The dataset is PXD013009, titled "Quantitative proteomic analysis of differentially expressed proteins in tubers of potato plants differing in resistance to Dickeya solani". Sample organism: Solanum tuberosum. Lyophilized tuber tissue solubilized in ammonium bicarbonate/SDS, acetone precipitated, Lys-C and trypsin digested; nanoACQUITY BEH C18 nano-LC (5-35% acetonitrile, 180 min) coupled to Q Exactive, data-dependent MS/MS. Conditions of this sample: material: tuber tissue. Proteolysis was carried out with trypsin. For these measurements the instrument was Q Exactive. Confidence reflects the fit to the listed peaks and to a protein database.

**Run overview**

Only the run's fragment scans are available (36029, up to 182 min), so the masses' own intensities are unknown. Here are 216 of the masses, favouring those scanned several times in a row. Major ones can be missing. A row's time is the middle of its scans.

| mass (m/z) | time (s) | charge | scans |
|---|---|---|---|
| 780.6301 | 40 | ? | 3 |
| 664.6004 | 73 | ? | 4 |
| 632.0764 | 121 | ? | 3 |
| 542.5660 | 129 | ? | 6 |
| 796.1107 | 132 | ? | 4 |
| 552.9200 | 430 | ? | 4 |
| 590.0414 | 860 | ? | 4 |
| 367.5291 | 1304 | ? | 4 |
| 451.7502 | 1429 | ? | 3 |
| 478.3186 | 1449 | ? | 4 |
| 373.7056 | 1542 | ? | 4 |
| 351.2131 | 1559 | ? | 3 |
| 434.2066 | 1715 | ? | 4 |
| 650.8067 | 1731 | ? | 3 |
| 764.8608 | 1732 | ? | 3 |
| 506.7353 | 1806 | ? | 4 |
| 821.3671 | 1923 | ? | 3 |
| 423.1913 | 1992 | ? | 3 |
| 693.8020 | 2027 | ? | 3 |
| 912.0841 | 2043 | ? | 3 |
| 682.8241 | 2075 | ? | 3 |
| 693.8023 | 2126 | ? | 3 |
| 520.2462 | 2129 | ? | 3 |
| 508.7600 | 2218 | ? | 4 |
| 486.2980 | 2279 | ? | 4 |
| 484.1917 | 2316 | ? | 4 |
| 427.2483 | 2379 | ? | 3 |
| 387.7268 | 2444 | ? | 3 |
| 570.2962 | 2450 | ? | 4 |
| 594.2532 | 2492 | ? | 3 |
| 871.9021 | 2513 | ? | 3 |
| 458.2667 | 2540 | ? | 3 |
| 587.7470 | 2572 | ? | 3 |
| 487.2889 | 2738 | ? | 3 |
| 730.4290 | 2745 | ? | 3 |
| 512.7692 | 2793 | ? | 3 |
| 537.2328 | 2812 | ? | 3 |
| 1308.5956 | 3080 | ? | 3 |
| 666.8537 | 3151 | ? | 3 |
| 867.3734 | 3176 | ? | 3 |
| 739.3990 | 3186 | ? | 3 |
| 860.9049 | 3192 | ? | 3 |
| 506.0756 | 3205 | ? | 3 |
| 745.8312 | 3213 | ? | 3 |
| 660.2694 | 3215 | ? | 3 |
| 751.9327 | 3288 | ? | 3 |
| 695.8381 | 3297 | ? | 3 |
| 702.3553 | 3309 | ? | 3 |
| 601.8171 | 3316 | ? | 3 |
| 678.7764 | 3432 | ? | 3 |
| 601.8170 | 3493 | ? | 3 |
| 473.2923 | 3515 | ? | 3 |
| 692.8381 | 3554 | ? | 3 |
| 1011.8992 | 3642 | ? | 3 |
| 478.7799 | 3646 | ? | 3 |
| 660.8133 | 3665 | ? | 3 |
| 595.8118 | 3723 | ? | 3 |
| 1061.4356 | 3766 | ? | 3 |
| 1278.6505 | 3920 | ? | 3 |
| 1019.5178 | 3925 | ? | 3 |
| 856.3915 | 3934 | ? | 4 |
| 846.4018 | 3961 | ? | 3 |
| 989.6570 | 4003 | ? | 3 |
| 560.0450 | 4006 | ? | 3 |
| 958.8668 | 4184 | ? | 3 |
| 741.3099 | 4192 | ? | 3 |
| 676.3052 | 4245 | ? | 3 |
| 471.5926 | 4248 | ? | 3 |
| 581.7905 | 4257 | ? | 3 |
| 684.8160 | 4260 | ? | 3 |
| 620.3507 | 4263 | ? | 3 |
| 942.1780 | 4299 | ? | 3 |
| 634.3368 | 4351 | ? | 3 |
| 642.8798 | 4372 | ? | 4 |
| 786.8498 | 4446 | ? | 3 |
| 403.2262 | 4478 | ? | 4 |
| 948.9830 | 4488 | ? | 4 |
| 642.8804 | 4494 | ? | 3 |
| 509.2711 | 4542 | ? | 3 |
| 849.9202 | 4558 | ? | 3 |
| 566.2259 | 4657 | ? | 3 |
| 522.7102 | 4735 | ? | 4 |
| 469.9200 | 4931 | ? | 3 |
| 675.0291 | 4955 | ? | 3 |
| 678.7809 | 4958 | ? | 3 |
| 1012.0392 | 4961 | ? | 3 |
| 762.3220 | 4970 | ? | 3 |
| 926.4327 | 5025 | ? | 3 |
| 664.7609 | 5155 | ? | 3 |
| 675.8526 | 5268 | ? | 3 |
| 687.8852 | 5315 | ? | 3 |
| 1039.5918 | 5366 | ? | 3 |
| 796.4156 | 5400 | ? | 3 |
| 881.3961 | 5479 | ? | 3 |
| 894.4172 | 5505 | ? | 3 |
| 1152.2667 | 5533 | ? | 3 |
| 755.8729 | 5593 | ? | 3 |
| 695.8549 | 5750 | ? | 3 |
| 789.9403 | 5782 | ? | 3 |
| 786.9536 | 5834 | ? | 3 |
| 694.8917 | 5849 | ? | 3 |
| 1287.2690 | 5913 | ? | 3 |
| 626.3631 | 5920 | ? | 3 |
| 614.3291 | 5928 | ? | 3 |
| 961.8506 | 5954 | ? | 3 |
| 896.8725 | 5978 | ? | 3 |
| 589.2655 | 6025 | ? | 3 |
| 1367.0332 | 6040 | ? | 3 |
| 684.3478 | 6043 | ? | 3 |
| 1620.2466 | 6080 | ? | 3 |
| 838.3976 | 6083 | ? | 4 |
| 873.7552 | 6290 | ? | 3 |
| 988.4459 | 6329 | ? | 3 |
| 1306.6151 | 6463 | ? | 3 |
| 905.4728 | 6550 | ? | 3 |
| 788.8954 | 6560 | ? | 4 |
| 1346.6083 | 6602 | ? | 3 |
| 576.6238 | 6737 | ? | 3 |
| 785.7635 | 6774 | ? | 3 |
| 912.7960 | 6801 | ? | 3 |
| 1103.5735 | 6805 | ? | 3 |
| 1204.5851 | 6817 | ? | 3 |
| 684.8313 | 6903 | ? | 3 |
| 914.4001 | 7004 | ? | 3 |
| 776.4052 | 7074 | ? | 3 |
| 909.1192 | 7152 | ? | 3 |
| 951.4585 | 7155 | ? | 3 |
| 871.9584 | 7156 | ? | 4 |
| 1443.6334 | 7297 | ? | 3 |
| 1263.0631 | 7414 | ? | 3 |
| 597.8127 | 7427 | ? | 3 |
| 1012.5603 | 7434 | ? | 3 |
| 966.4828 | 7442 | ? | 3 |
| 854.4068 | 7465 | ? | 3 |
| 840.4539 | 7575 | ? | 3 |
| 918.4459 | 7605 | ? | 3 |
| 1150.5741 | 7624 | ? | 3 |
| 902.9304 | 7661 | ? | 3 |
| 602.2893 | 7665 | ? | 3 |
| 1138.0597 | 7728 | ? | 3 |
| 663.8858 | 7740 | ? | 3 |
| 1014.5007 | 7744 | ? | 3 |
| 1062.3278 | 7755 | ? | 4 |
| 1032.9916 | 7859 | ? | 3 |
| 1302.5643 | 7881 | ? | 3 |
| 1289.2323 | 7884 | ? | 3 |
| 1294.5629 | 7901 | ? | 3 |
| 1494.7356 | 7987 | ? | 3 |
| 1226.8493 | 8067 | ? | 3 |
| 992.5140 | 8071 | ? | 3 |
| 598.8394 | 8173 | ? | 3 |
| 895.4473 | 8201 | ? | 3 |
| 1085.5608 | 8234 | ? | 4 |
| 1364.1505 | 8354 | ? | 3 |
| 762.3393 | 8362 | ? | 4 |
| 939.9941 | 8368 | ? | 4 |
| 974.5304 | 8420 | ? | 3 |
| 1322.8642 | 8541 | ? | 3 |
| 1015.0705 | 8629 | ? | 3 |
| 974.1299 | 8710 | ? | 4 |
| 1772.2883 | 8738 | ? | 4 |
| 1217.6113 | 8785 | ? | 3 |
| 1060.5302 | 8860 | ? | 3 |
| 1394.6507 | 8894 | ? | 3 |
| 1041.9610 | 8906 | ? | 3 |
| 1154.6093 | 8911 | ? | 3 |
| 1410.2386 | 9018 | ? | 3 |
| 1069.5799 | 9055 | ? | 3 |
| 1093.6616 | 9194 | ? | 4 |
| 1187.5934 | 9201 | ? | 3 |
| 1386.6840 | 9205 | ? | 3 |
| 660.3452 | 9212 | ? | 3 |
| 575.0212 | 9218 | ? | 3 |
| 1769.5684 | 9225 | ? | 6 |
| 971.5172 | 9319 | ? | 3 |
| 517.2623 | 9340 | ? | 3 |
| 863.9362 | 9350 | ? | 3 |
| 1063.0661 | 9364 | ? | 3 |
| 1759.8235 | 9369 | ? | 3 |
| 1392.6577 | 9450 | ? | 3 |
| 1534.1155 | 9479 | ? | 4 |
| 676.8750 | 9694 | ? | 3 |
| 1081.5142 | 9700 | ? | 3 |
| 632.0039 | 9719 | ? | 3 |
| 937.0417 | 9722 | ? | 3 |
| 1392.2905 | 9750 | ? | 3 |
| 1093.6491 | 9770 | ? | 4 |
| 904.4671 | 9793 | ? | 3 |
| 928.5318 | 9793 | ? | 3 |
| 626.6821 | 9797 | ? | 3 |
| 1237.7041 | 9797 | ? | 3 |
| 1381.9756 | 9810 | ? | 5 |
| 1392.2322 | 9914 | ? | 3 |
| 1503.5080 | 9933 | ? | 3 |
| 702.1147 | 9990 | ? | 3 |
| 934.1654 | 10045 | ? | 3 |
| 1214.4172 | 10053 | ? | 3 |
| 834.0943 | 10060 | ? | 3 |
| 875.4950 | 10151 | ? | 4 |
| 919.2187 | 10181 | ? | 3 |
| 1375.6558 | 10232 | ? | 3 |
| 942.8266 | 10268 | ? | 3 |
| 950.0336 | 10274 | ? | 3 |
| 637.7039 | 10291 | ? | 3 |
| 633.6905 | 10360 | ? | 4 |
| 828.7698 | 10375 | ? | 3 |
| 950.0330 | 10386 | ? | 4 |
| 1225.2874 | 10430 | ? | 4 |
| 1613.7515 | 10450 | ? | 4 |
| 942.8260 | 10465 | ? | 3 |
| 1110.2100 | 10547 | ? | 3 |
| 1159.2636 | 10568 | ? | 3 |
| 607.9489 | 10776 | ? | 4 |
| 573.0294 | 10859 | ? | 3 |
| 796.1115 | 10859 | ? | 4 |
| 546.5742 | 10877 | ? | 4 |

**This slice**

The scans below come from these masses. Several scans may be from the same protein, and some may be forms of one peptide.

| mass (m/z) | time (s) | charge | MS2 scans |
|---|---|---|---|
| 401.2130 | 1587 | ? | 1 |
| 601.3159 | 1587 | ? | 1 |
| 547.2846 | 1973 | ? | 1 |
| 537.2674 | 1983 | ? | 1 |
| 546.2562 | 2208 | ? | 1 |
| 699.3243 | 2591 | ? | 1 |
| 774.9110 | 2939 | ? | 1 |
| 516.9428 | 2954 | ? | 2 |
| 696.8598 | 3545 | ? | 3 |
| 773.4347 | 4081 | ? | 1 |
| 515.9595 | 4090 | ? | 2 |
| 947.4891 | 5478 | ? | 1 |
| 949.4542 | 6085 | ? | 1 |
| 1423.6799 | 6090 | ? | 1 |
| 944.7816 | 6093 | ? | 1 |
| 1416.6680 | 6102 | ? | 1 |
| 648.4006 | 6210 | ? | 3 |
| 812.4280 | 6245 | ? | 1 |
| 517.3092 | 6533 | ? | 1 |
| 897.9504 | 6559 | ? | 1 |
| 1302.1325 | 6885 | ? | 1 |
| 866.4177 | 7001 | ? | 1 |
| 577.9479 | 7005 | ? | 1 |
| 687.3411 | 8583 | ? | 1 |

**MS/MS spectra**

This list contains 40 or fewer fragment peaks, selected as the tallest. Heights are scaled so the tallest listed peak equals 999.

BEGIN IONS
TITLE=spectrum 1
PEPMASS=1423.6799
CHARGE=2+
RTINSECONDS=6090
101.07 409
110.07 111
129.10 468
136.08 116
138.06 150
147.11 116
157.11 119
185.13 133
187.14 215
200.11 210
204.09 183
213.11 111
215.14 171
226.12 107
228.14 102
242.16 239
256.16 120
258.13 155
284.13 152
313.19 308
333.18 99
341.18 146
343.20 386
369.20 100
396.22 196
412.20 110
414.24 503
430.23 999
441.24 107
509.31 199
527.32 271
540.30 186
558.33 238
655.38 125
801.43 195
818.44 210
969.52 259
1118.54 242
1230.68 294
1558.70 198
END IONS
Proposed sequence: TLQALQYVQENPDEVC(mmts)PAGWKPGEK (prob. 99%)
Peak assignments: 147.11 y1, 333.18 y3, 430.23 y4, 558.33 y5, 801.43 y7, 969.52 y9, 1558.70 y14, 215.14 b2, 343.20 b3, 414.24 b4, 527.32 b5, 655.38 b6, 818.44 b7, 396.22 b4-H2O, 509.31 b5-H2O, 185.13 int AL, 313.19 int LQA, 412.20 int PAGW, 540.30 int PAGWK, 101.07 imm. Q, 136.08 imm. Y

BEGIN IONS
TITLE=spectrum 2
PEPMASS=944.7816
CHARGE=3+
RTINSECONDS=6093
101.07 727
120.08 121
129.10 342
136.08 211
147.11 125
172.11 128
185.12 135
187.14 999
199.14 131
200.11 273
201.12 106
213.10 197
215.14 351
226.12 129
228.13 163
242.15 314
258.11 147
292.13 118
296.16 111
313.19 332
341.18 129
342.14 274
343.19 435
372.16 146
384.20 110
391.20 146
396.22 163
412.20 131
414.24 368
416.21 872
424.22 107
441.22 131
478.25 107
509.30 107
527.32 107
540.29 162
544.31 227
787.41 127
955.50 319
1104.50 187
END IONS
Proposed sequence: TLQALQYVQENPDEVC(mmts)PAGWKPGDK (prob. 90%)
Peak assignments: 416.21 y4, 544.31 y5, 787.41 y7, 955.50 y9, 478.25 y9(2+), 1104.50 y10, 215.14 b2, 414.24 b4, 527.32 b5, 396.22 b4-H2O, 187.14 a2, 228.13 int VQ, 242.15 int LQ, 292.13 int QY, 313.19 int LQA, 391.20 int QYV, 540.29 int PAGWK, 101.07 imm. Q, 136.08 imm. Y

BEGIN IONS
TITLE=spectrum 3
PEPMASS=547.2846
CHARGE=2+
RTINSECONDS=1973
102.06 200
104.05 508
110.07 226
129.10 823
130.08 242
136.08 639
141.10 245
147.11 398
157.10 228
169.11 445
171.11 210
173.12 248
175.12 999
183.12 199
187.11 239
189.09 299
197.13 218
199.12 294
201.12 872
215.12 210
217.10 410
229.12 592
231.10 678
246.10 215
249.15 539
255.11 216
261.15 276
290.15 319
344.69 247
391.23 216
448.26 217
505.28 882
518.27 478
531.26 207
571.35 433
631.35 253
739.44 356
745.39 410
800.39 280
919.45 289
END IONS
Proposed sequence: LYELREDR (prob. 60%); or something else (prob. 40%)
Peak assignments: 175.12 y1, 290.15 y2, 344.69 y5(2+), 919.45 b7, 800.39 y6-NH3, 102.06 imm. E, 136.08 imm. Y

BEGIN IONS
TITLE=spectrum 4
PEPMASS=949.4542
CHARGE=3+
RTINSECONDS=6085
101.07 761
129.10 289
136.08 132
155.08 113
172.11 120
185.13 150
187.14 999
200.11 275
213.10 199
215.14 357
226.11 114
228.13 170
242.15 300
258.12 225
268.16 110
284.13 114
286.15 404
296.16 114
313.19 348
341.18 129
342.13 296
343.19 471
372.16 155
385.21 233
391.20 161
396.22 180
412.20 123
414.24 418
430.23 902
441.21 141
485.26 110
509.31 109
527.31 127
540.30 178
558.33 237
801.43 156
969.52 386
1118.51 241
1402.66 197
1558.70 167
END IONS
The same neutral mass as scan 1, at another charge and at about the same time. The peaks in common include scan 1's b2, b4, b5, y4, y5, y7, y9 and y14.
Proposed sequence: TLQALQYVQENPDEVC(mmts)PAGWKPGEK (prob. 90%)
Peak assignments: 430.23 y4, 558.33 y5, 801.43 y7, 969.52 y9, 485.26 y9(2+), 1118.51 y10, 1558.70 y14, 215.14 b2, 414.24 b4, 527.31 b5, 396.22 b4-H2O, 509.31 b5-H2O, 187.14 a2, 155.08 int PG, 185.13 int AL, 228.13 int VQ, 242.15 int LQ, 313.19 int LQA, 391.20 int QYV, 412.20 int PAGW, 540.30 int PAGWK, 101.07 imm. Q, 136.08 imm. Y

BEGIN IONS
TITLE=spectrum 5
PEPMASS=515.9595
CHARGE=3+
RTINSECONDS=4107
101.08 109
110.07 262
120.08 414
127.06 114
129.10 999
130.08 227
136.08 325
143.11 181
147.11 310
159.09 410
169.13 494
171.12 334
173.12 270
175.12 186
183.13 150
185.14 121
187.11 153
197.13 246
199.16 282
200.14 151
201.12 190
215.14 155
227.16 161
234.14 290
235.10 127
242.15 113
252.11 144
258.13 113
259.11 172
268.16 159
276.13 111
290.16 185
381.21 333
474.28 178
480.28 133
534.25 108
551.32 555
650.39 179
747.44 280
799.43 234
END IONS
Proposed sequence: AKEIVSGNPVAVFSK (prob. 99%)
Peak assignments: 147.11 y1, 234.14 y2, 381.21 y3, 480.28 y4, 551.32 y5, 650.39 y6, 747.44 y7, 200.14 b2, 799.43 b8, 129.10 y1-H2O, 120.08 imm. F

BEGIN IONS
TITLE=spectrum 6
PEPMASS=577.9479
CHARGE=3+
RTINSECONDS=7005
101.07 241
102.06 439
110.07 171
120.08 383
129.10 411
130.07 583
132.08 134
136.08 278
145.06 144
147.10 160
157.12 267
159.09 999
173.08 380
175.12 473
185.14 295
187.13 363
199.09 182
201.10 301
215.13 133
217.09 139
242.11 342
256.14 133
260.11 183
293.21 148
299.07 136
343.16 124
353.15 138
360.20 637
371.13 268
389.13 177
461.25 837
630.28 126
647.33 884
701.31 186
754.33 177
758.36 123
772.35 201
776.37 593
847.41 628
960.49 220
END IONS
Proposed sequence: DGSEIQAALAEWTGQR (prob. 99%)
Peak assignments: 175.12 y1, 360.20 y3, 461.25 y4, 647.33 y5, 776.37 y6, 847.41 y7, 960.49 y8, 389.13 b4, 701.31 b7, 772.35 b8, 758.36 y6-H2O, 754.33 b8-H2O, 145.06 a2, 102.06 imm. E, 159.09 imm. W

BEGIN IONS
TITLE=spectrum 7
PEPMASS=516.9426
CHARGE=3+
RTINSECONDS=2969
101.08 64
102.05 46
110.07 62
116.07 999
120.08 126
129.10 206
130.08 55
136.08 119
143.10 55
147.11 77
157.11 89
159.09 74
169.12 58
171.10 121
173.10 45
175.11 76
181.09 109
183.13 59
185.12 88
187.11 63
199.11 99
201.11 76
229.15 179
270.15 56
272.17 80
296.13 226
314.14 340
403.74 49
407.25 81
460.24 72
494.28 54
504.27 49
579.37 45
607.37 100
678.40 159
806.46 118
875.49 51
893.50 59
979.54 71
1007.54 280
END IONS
Proposed sequence: RIHSLAQSNPTDIP (prob. 99%)
Peak assignments: 116.07 y1, 229.15 y2, 407.25 b3, 494.28 b4, 607.37 b5, 678.40 b6, 806.46 b7, 403.74 b7(2+), 893.50 b8, 1007.54 b9, 504.27 b9(2+), 875.49 b8-H2O, 579.37 a5, 979.54 a9, 110.07 imm. H

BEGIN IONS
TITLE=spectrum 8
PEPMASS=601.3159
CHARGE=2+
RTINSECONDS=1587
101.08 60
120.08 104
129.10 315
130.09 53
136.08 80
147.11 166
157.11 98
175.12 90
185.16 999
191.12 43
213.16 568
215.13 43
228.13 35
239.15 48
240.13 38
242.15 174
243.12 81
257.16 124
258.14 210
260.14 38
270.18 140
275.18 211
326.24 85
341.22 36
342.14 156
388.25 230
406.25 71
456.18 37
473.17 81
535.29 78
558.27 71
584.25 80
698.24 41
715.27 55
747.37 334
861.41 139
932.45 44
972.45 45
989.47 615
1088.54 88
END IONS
Proposed sequence: IVGANPDEMKK (prob. 99%)
Peak assignments: 147.11 y1, 406.25 y3, 535.29 y4, 747.37 y6, 861.41 y7, 932.45 y8, 989.47 y9, 1088.54 y10, 213.16 b2, 270.18 b3, 341.22 b4, 130.09 y1-NH3, 972.45 y9-NH3, 185.16 a2, 228.13 int VGA, 260.14 int MK, 456.18 int NPDE, 473.17 int PDEM

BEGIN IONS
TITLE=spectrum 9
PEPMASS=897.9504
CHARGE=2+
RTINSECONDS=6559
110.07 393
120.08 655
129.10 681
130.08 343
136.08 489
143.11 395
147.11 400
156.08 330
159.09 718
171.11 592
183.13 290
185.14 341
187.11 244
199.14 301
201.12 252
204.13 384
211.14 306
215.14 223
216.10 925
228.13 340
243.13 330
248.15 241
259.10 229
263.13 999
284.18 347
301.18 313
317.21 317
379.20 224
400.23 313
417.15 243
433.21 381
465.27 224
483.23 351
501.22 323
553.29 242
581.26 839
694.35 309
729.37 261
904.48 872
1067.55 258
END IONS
Proposed sequence: TGGLGDLNYPLISDMTK (prob. 99%)
Peak assignments: 147.11 y1, 379.20 y3, 581.26 y5, 694.35 y6, 904.48 y8, 1067.55 y9, 216.10 b3, 501.22 b6, 483.23 b6-H2O, 228.13 int GGL, 136.08 imm. Y

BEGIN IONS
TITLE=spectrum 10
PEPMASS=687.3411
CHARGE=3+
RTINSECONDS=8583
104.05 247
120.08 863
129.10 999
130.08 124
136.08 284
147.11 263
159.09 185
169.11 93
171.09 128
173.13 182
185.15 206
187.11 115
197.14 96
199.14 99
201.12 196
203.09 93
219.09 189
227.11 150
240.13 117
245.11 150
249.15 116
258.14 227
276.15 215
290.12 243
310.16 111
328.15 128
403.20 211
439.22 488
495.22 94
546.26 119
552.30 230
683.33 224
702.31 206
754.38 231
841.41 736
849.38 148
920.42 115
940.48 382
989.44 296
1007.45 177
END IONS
Proposed sequence: DMKPETFASLVSAMLYEK (prob. 99%)
Peak assignments: 147.11 y1, 276.15 y2, 439.22 y3, 552.30 y4, 683.33 y5, 754.38 y6, 841.41 y7, 940.48 y8, 702.31 b6, 849.38 b7, 920.42 b8, 1007.45 b9, 129.10 y1-H2O, 258.14 y2-H2O, 989.44 b9-H2O, 495.22 b9-H2O(2+), 187.11 int VS, 290.12 int SAM, 328.15 int PET, 403.20 int SAML, 546.26 int PETFA, 104.05 imm. M, 120.08 imm. F, 136.08 imm. Y

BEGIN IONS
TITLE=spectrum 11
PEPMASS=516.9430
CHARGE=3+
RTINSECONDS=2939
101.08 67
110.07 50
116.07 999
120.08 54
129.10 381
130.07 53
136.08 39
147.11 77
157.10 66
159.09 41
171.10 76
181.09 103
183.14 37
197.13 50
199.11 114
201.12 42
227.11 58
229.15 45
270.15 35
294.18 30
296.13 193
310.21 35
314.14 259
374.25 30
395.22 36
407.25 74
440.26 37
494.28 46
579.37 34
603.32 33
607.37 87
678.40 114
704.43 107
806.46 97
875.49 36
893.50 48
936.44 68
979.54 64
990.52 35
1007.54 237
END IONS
The same precursor as scan 7. Shared peaks include that scan's b3, b4, b5, b6, b7, b8, b9 and y1.
Proposed sequence: RIHSLAQSNPTDIP (prob. 99%)
Peak assignments: 116.07 y1, 407.25 b3, 494.28 b4, 607.37 b5, 678.40 b6, 806.46 b7, 893.50 b8, 1007.54 b9, 603.32 b11(2+), 395.22 b7-NH3(2+), 875.49 b8-H2O, 990.52 b9-NH3, 579.37 a5, 979.54 a9, 199.11 int PT, 296.13 int PTD-H2O, 314.14 int PTD, 110.07 imm. H

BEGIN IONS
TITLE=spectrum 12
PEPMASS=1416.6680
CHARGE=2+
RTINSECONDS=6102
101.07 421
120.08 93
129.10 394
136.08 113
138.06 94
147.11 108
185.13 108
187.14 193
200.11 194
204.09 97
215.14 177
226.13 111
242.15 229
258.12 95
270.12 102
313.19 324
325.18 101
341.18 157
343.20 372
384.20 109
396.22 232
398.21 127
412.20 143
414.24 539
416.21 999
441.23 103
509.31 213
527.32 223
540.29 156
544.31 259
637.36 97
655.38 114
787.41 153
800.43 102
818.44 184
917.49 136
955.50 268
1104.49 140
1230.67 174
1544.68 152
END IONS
The same neutral mass as scan 2, in a different charge state and at about the same time. The peaks in common include scan 2's b2, b4, b5, y4, y5, y7, y9 and y10.
Proposed sequence: TLQALQYVQENPDEVC(mmts)PAGWKPGDK (prob. 99%)
Peak assignments: 147.11 y1, 416.21 y4, 544.31 y5, 787.41 y7, 955.50 y9, 1104.49 y10, 1544.68 y14, 215.14 b2, 343.20 b3, 414.24 b4, 527.32 b5, 655.38 b6, 818.44 b7, 398.21 y4-H2O, 325.18 b3-H2O, 396.22 b4-H2O, 509.31 b5-H2O, 637.36 b6-H2O, 800.43 b7-H2O, 187.14 a2, 185.13 int AL, 242.15 int LQ, 313.19 int LQA, 540.29 int PAGWK, 136.08 imm. Y

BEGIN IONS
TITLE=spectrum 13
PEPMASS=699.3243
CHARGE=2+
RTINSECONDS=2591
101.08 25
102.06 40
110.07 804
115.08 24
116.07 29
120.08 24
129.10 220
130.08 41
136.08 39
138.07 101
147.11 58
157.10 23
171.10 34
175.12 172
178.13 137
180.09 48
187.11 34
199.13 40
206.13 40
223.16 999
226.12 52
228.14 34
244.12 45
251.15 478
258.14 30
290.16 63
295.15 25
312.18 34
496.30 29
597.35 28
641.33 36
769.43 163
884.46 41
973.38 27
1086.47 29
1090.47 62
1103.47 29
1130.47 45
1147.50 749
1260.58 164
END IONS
Proposed sequence: HIGGC(mmts)DATTALHR (prob. 99%)
Peak assignments: 175.12 y1, 312.18 y2, 496.30 y4, 597.35 y5, 769.43 y7, 884.46 y8, 1090.47 y10, 1147.50 y11, 1260.58 y12, 251.15 b2, 973.38 b10, 1086.47 b11, 295.15 y2-NH3, 1130.47 y11-NH3, 290.16 b3-H2O, 223.16 a2, 110.07 imm. H

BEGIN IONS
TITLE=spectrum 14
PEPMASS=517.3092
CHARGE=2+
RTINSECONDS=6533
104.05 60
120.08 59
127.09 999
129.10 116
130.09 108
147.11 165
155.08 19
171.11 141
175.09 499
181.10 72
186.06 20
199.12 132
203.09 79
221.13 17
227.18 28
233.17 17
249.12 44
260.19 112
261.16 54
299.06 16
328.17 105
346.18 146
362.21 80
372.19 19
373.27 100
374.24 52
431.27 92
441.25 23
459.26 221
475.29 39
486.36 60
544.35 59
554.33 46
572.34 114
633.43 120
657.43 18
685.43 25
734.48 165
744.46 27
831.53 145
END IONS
Proposed sequence: AMPTFLLLK (prob. 99%)
Peak assignments: 147.11 y1, 260.19 y2, 486.36 y4, 633.43 y5, 734.48 y6, 831.53 y7, 203.09 b2, 129.10 y1-H2O, 130.09 y1-NH3, 175.09 a2, 328.17 int PTF-H2O, 346.18 int PTF, 362.21 int TFL, 374.24 int FLL, 459.26 int PTFL, 475.29 int TFLL, 572.34 int PTFLL, 685.43 int PTFLLL, 104.05 imm. M, 120.08 imm. F

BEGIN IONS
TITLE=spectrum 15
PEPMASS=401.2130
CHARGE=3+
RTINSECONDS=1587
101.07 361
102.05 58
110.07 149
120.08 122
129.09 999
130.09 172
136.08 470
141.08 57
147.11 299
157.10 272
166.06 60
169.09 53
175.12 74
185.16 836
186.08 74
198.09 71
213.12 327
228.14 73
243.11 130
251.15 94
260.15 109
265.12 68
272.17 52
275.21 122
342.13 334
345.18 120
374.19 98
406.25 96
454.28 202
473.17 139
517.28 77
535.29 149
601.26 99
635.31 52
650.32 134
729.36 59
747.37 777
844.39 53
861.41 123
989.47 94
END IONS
Same neutral mass as scan 8, at another charge and at about the same time. The peaks in common include that scan's y3, y4, y6, y7 and y9.
Proposed sequence: IVGANPDEMKK (prob. 99%)
Peak assignments: 275.21 y2, 406.25 y3, 535.29 y4, 650.32 y5, 747.37 y6, 374.19 y6(2+), 861.41 y7, 989.47 y9, 130.09 y1-NH3, 517.28 y4-H2O, 729.36 y6-H2O, 844.39 y7-NH3, 473.17 int PDEM, 601.26 int PDEMK

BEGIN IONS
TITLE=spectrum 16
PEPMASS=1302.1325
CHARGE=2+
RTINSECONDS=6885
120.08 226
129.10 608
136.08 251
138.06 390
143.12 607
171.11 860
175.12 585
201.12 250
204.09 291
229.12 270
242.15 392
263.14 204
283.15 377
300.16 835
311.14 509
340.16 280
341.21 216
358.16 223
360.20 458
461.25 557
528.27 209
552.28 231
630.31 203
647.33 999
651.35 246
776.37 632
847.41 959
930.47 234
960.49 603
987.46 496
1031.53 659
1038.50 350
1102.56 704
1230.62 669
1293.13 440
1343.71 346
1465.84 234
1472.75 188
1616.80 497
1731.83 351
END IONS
Against scan 6, this peptide measures about 871.43 Da heavier. Recurring here: scan 6's y1, y3, y4, y5, y6, y7 and y8.
Proposed sequence: AVELDSEKDGSEIQAALAEWTGQR (prob. 99%)
Peak assignments: 175.12 y1, 360.20 y3, 461.25 y4, 647.33 y5, 776.37 y6, 847.41 y7, 960.49 y8, 1031.53 y9, 1102.56 y10, 1230.62 y11, 1343.71 y12, 1472.75 y13, 1616.80 y15, 1731.83 y16, 930.47 y17(2+), 1038.50 y19(2+), 171.11 b2, 300.16 b3, 528.27 b5, 987.46 b9, 143.12 a2, 1293.13 prec-H2O(2+), 229.12 int VE

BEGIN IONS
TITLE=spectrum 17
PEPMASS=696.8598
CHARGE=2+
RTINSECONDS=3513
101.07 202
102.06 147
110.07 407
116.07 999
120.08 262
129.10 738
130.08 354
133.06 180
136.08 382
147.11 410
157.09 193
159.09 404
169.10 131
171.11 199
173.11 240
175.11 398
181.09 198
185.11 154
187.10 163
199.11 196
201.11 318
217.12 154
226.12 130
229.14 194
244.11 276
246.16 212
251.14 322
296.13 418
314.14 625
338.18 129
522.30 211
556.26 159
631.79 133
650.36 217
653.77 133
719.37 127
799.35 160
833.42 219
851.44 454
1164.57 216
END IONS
Against scan 7, this peptide measures about 156.10 Da lighter. Shared peaks include that scan's y1. Shifted by that mass: that scan's b4 to 338.18 (b3 here), b6 to 522.30 (b5 here), b7 to 650.36 (b6 here), b9 to 851.44 (b8 here).
Proposed sequence: IHSLAQSNPTDIP (prob. 99%)
Peak assignments: 116.07 y1, 338.18 b3, 522.30 b5, 650.36 b6, 851.44 b8, 1164.57 b11, 833.42 b8-H2O, 296.13 int PTD-H2O, 314.14 int PTD, 110.07 imm. H

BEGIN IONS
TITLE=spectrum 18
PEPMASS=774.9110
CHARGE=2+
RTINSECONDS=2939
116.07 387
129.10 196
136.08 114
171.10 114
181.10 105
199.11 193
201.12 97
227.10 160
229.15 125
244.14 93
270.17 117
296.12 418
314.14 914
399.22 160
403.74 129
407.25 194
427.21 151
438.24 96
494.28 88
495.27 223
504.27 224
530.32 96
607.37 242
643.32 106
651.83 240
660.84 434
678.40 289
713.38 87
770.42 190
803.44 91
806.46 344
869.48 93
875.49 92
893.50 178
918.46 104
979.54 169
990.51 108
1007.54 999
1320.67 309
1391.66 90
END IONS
The same neutral mass as scan 11, in a different charge state and at about the same time. The peaks in common include scan 11's b3, b4, b5, b6, b7, b8, b9 and y1.
Proposed sequence: RIHSLAQSNPTDIP (prob. 99%)
Peak assignments: 116.07 y1, 407.25 b3, 494.28 b4, 607.37 b5, 678.40 b6, 806.46 b7, 403.74 b7(2+), 893.50 b8, 1007.54 b9, 504.27 b9(2+), 1320.67 b12, 660.84 b12(2+), 427.21 y4-H2O, 875.49 b8-H2O, 438.24 b8-H2O(2+), 990.51 b9-NH3, 495.27 b9-H2O(2+), 651.83 b12-H2O(2+), 979.54 a9, 181.10 int PT-H2O, 199.11 int PT, 296.12 int PTD-H2O, 314.14 int PTD

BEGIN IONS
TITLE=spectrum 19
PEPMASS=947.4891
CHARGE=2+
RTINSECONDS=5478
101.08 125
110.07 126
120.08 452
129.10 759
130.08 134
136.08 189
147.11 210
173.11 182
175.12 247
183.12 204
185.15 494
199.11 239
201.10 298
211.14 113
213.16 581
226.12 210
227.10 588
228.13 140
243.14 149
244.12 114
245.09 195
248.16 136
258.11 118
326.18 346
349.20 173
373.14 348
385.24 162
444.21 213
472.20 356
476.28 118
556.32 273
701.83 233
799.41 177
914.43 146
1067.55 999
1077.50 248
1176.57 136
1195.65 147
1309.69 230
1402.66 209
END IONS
Proposed sequence: GAEDVINKPFAFELSTR (prob. 90%)
Peak assignments: 175.12 y1, 476.28 y4, 1067.55 y9, 1195.65 y10, 1309.69 y11, 373.14 b4, 472.20 b5, 444.21 a5, 120.08 imm. F

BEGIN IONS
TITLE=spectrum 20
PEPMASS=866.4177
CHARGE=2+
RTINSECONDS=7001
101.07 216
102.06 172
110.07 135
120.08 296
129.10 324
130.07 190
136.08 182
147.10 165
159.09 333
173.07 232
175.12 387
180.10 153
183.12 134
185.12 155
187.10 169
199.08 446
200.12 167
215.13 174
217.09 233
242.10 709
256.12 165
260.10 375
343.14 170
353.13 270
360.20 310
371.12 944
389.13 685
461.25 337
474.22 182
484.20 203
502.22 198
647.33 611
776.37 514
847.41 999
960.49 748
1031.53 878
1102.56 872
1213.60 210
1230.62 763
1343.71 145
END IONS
Same neutral mass as scan 6, at another charge and at about the same time. The peaks in common include scan 6's b4, y3, y4, y5, y6, y7 and y8.
Proposed sequence: DGSEIQAALAEWTGQR (prob. 99%)
Peak assignments: 360.20 y3, 461.25 y4, 647.33 y5, 776.37 y6, 847.41 y7, 960.49 y8, 1031.53 y9, 1102.56 y10, 1230.62 y11, 1343.71 y12, 389.13 b4, 502.22 b5, 1213.60 y11-NH3, 371.12 b4-H2O, 484.20 b5-H2O, 474.22 a5, 102.06 imm. E, 159.09 imm. W

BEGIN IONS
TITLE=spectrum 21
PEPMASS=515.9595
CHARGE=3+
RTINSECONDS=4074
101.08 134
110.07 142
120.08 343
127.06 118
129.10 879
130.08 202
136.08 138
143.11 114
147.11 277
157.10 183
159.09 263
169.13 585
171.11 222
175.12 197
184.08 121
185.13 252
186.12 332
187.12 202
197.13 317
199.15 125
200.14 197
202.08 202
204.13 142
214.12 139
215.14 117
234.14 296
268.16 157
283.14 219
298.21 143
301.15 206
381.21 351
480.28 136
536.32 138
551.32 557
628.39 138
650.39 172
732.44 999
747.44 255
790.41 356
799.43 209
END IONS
Same precursor as scan 5. The peaks in common include scan 5's b8, y1, y2, y3, y4, y5, y6 and y7.
Proposed sequence: AKEIVSGNPVAVFSK (prob. 99%)
Peak assignments: 147.11 y1, 234.14 y2, 381.21 y3, 480.28 y4, 551.32 y5, 650.39 y6, 747.44 y7, 200.14 b2, 799.43 b8, 120.08 imm. F

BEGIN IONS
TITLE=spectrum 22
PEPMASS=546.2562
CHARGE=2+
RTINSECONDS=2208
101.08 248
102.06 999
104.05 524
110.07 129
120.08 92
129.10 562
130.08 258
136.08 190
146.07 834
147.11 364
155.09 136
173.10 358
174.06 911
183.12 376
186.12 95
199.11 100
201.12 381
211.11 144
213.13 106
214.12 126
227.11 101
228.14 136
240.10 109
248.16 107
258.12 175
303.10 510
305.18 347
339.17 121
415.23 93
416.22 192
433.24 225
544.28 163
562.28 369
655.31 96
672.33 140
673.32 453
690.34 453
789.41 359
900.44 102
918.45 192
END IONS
Proposed sequence: (ac)-MEVQEQGTK (prob. 99%)
Peak assignments: 147.11 y1, 248.16 y2, 305.18 y3, 433.24 y4, 562.28 y5, 690.34 y6, 789.41 y7, 918.45 y8, 174.06 b1, 303.10 b2, 415.23 y4-H2O, 416.22 y4-NH3, 544.28 y5-H2O, 672.33 y6-H2O, 673.32 y6-NH3, 900.44 y8-H2O, 146.07 a1, 102.06 imm. E, 104.05 imm. M

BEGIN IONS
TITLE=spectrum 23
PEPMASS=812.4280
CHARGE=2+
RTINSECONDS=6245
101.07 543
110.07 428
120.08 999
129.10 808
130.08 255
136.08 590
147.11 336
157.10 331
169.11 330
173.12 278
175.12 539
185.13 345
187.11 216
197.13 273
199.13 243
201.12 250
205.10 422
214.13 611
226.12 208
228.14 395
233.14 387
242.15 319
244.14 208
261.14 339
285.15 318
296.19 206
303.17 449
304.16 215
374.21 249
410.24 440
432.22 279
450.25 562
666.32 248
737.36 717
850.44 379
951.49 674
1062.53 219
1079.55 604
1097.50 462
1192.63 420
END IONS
Proposed sequence: FGVQLQTIATDFQR (prob. 99%)
Peak assignments: 175.12 y1, 303.17 y2, 450.25 y3, 666.32 y5, 737.36 y6, 850.44 y7, 951.49 y8, 1079.55 y9, 1192.63 y10, 205.10 b2, 432.22 b4, 1062.53 y9-NH3, 185.13 int IA, 242.15 int QL, 285.15 int GVQ, 120.08 imm. F

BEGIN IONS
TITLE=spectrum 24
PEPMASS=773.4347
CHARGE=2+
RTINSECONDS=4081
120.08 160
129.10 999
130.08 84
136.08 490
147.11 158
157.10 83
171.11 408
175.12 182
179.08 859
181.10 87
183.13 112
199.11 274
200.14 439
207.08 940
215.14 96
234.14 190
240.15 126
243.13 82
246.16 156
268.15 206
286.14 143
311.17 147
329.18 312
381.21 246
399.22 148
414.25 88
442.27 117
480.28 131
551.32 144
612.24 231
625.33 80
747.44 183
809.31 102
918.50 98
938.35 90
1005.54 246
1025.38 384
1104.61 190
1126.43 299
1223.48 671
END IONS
Same neutral mass as scan 5, at another charge and at about the same time. Recurring here: that scan's b2, y1, y2, y3, y4, y5 and y7.
Proposed sequence: AKEIVSGNPVAVFSK (prob. 99%)
Peak assignments: 147.11 y1, 234.14 y2, 381.21 y3, 480.28 y4, 551.32 y5, 747.44 y7, 918.50 y9, 1005.54 y10, 1104.61 y11, 200.14 b2, 329.18 b3, 442.27 b4, 129.10 y1-H2O, 311.17 b3-H2O, 120.08 imm. F

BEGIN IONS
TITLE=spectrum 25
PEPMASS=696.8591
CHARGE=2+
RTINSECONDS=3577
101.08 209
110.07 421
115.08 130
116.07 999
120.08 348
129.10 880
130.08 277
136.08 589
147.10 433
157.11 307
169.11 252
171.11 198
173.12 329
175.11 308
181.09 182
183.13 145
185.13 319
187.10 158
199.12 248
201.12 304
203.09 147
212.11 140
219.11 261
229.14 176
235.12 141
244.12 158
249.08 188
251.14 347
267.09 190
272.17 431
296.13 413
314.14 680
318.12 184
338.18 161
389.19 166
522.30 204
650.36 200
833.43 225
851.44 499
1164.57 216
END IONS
The same precursor as scan 17. Recurring here: that scan's b3, b5, b6, b8, b11 and y1.
Proposed sequence: IHSLAQSNPTDIP (prob. 99%)
Peak assignments: 116.07 y1, 338.18 b3, 522.30 b5, 650.36 b6, 851.44 b8, 1164.57 b11, 833.43 b8-H2O, 296.13 int PTD-H2O, 314.14 int PTD, 110.07 imm. H

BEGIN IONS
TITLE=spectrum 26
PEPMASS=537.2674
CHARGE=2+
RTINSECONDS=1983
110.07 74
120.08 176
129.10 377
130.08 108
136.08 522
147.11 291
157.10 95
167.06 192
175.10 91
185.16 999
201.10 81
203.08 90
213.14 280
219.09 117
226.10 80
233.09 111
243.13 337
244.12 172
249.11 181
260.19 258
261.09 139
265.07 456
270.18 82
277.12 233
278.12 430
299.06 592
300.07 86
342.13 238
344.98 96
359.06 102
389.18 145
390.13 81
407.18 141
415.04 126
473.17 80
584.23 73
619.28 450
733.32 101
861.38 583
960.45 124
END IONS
Compared with scan 15, the neutral mass is about 128.10 Da lighter. Shifted by that mass: that scan's y6 to 619.28 (y5 here), y7 to 733.32 (y6 here), y9 to 861.38 (y8 here).
Proposed sequence: IVGANPDEMK (prob. 99%)
Peak assignments: 619.28 y5, 733.32 y6, 861.38 y8, 960.45 y9, 270.18 b3, 389.18 y3-H2O, 185.16 a2, 473.17 int PDEM

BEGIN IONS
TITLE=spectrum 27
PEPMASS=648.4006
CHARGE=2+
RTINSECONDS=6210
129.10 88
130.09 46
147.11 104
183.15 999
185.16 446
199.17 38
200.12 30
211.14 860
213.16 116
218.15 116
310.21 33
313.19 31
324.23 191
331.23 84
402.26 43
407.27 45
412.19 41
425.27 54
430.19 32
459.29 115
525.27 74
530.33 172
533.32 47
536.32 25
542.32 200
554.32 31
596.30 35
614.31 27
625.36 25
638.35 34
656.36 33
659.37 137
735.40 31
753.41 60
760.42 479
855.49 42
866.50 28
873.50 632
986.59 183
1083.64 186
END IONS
Proposed sequence: LVPLLTEAGALAK (prob. 99%)
Peak assignments: 147.11 y1, 218.15 y2, 331.23 y3, 459.29 y5, 530.33 y6, 659.37 y7, 760.42 y8, 873.50 y9, 986.59 y10, 1083.64 y11, 542.32 y11(2+), 213.16 b2, 129.10 y1-H2O, 130.09 y1-NH3, 855.49 y9-H2O, 533.32 y11-H2O(2+), 185.16 a2, 183.15 int PL-CO, 211.14 int PL, 313.19 int AGAL, 324.23 int PLL, 425.27 int PLLT, 554.32 int PLLTE, 625.36 int PLLTEA

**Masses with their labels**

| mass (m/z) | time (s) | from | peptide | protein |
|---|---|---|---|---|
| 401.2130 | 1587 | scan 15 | IVGANPDEMKK | Thioredoxin domain-containing protein (A0ABQ7VQE9) |
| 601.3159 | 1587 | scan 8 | IVGANPDEMKK | Thioredoxin domain-containing protein (A0ABQ7VQE9) |
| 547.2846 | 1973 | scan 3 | LYELREDR (uncertain) | Proteasome subunit beta (A0ABQ7V014), if the peptide is right |
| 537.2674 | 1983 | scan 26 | IVGANPDEMK | Thioredoxin domain-containing protein (A0ABQ7VQE9) |
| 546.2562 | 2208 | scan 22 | (ac)-MEVQEQGTK | Thioredoxin domain-containing protein (A0ABQ7VQE9) |
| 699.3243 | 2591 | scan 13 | HIGGC(mmts)DATTALHR | Glutaredoxin domain-containing protein (A0ABQ7UER1) |
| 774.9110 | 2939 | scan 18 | RIHSLAQSNPTDIP | Thioredoxin domain-containing protein (A0ABQ7VQE9) |
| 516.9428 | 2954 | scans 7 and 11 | RIHSLAQSNPTDIP | Thioredoxin domain-containing protein (A0ABQ7VQE9) |
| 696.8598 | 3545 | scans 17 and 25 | IHSLAQSNPTDIP | Thioredoxin domain-containing protein (A0ABQ7VQE9) |
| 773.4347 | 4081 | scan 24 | AKEIVSGNPVAVFSK | Glutaredoxin domain-containing protein (A0ABQ7UER1) |
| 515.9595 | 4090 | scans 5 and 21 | AKEIVSGNPVAVFSK | Glutaredoxin domain-containing protein (A0ABQ7UER1) |
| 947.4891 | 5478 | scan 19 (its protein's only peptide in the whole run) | GAEDVINKPFAFELSTR | PH domain-containing protein (A0ABQ7UMK6) (rests on one peptide) |
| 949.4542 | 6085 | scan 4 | TLQALQYVQENPDEVC(mmts)PAGWKPGEK | a variant or close relative of thioredoxin-dependent peroxiredoxin (M1BCP7) |
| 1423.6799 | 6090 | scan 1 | TLQALQYVQENPDEVC(mmts)PAGWKPGEK | a variant or close relative of thioredoxin-dependent peroxiredoxin (M1BCP7) |
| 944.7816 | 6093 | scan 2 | TLQALQYVQENPDEVC(mmts)PAGWKPGDK | thioredoxin-dependent peroxiredoxin (M1BCP7) |
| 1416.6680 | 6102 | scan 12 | TLQALQYVQENPDEVC(mmts)PAGWKPGDK | thioredoxin-dependent peroxiredoxin (M1BCP7) |
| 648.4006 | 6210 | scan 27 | LVPLLTEAGALAK | Glutaredoxin domain-containing protein (A0ABQ7UER1) |
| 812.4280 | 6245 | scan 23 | FGVQLQTIATDFQR | Proteasome subunit beta (A0ABQ7V014) |
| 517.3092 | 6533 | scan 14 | AMPTFLLLK | Thioredoxin domain-containing protein (A0ABQ7VQE9) |
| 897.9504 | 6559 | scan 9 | TGGLGDLNYPLISDMTK | thioredoxin-dependent peroxiredoxin (M1BCP7) |
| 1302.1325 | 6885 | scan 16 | AVELDSEKDGSEIQAALAEWTGQR | Glutaredoxin domain-containing protein (A0ABQ7UER1) |
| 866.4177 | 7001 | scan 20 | DGSEIQAALAEWTGQR | Glutaredoxin domain-containing protein (A0ABQ7UER1) |
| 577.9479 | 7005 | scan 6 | DGSEIQAALAEWTGQR | Glutaredoxin domain-containing protein (A0ABQ7UER1) |
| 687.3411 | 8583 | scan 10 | DMKPETFASLVSAMLYEK | Proteasome subunit beta (A0ABQ7V014) |

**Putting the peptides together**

- Scans 1, 2, 4, 9 and 12: 3 peptides of thioredoxin-dependent peroxiredoxin (LOC102583732, M1BCP7) or of its close relatives.
- Scans 5, 6, 13, 16, 20, 21, 24 and 27: 5 peptides of Glutaredoxin domain-containing protein (KY290_027294, A0ABQ7UER1). These scans cover residues 6-20, 42-65, 76-88 and 92-104 of its 108 residues.
- Scans 7, 8, 11, 14, 15, 17, 18, 22, 25 and 26: 6 peptides of Thioredoxin domain-containing protein (KY290_014669, A0ABQ7VQE9). These scans cover residues 1-9, 85-93 and 101-125 of its 125 residues.
- Scans 10 and 23: 2 peptides of Proteasome subunit beta (KY290_020571, A0ABQ7V014). These scans cover residues 28-41 and 81-98 of its 204 residues. Scan 3 may belong here too.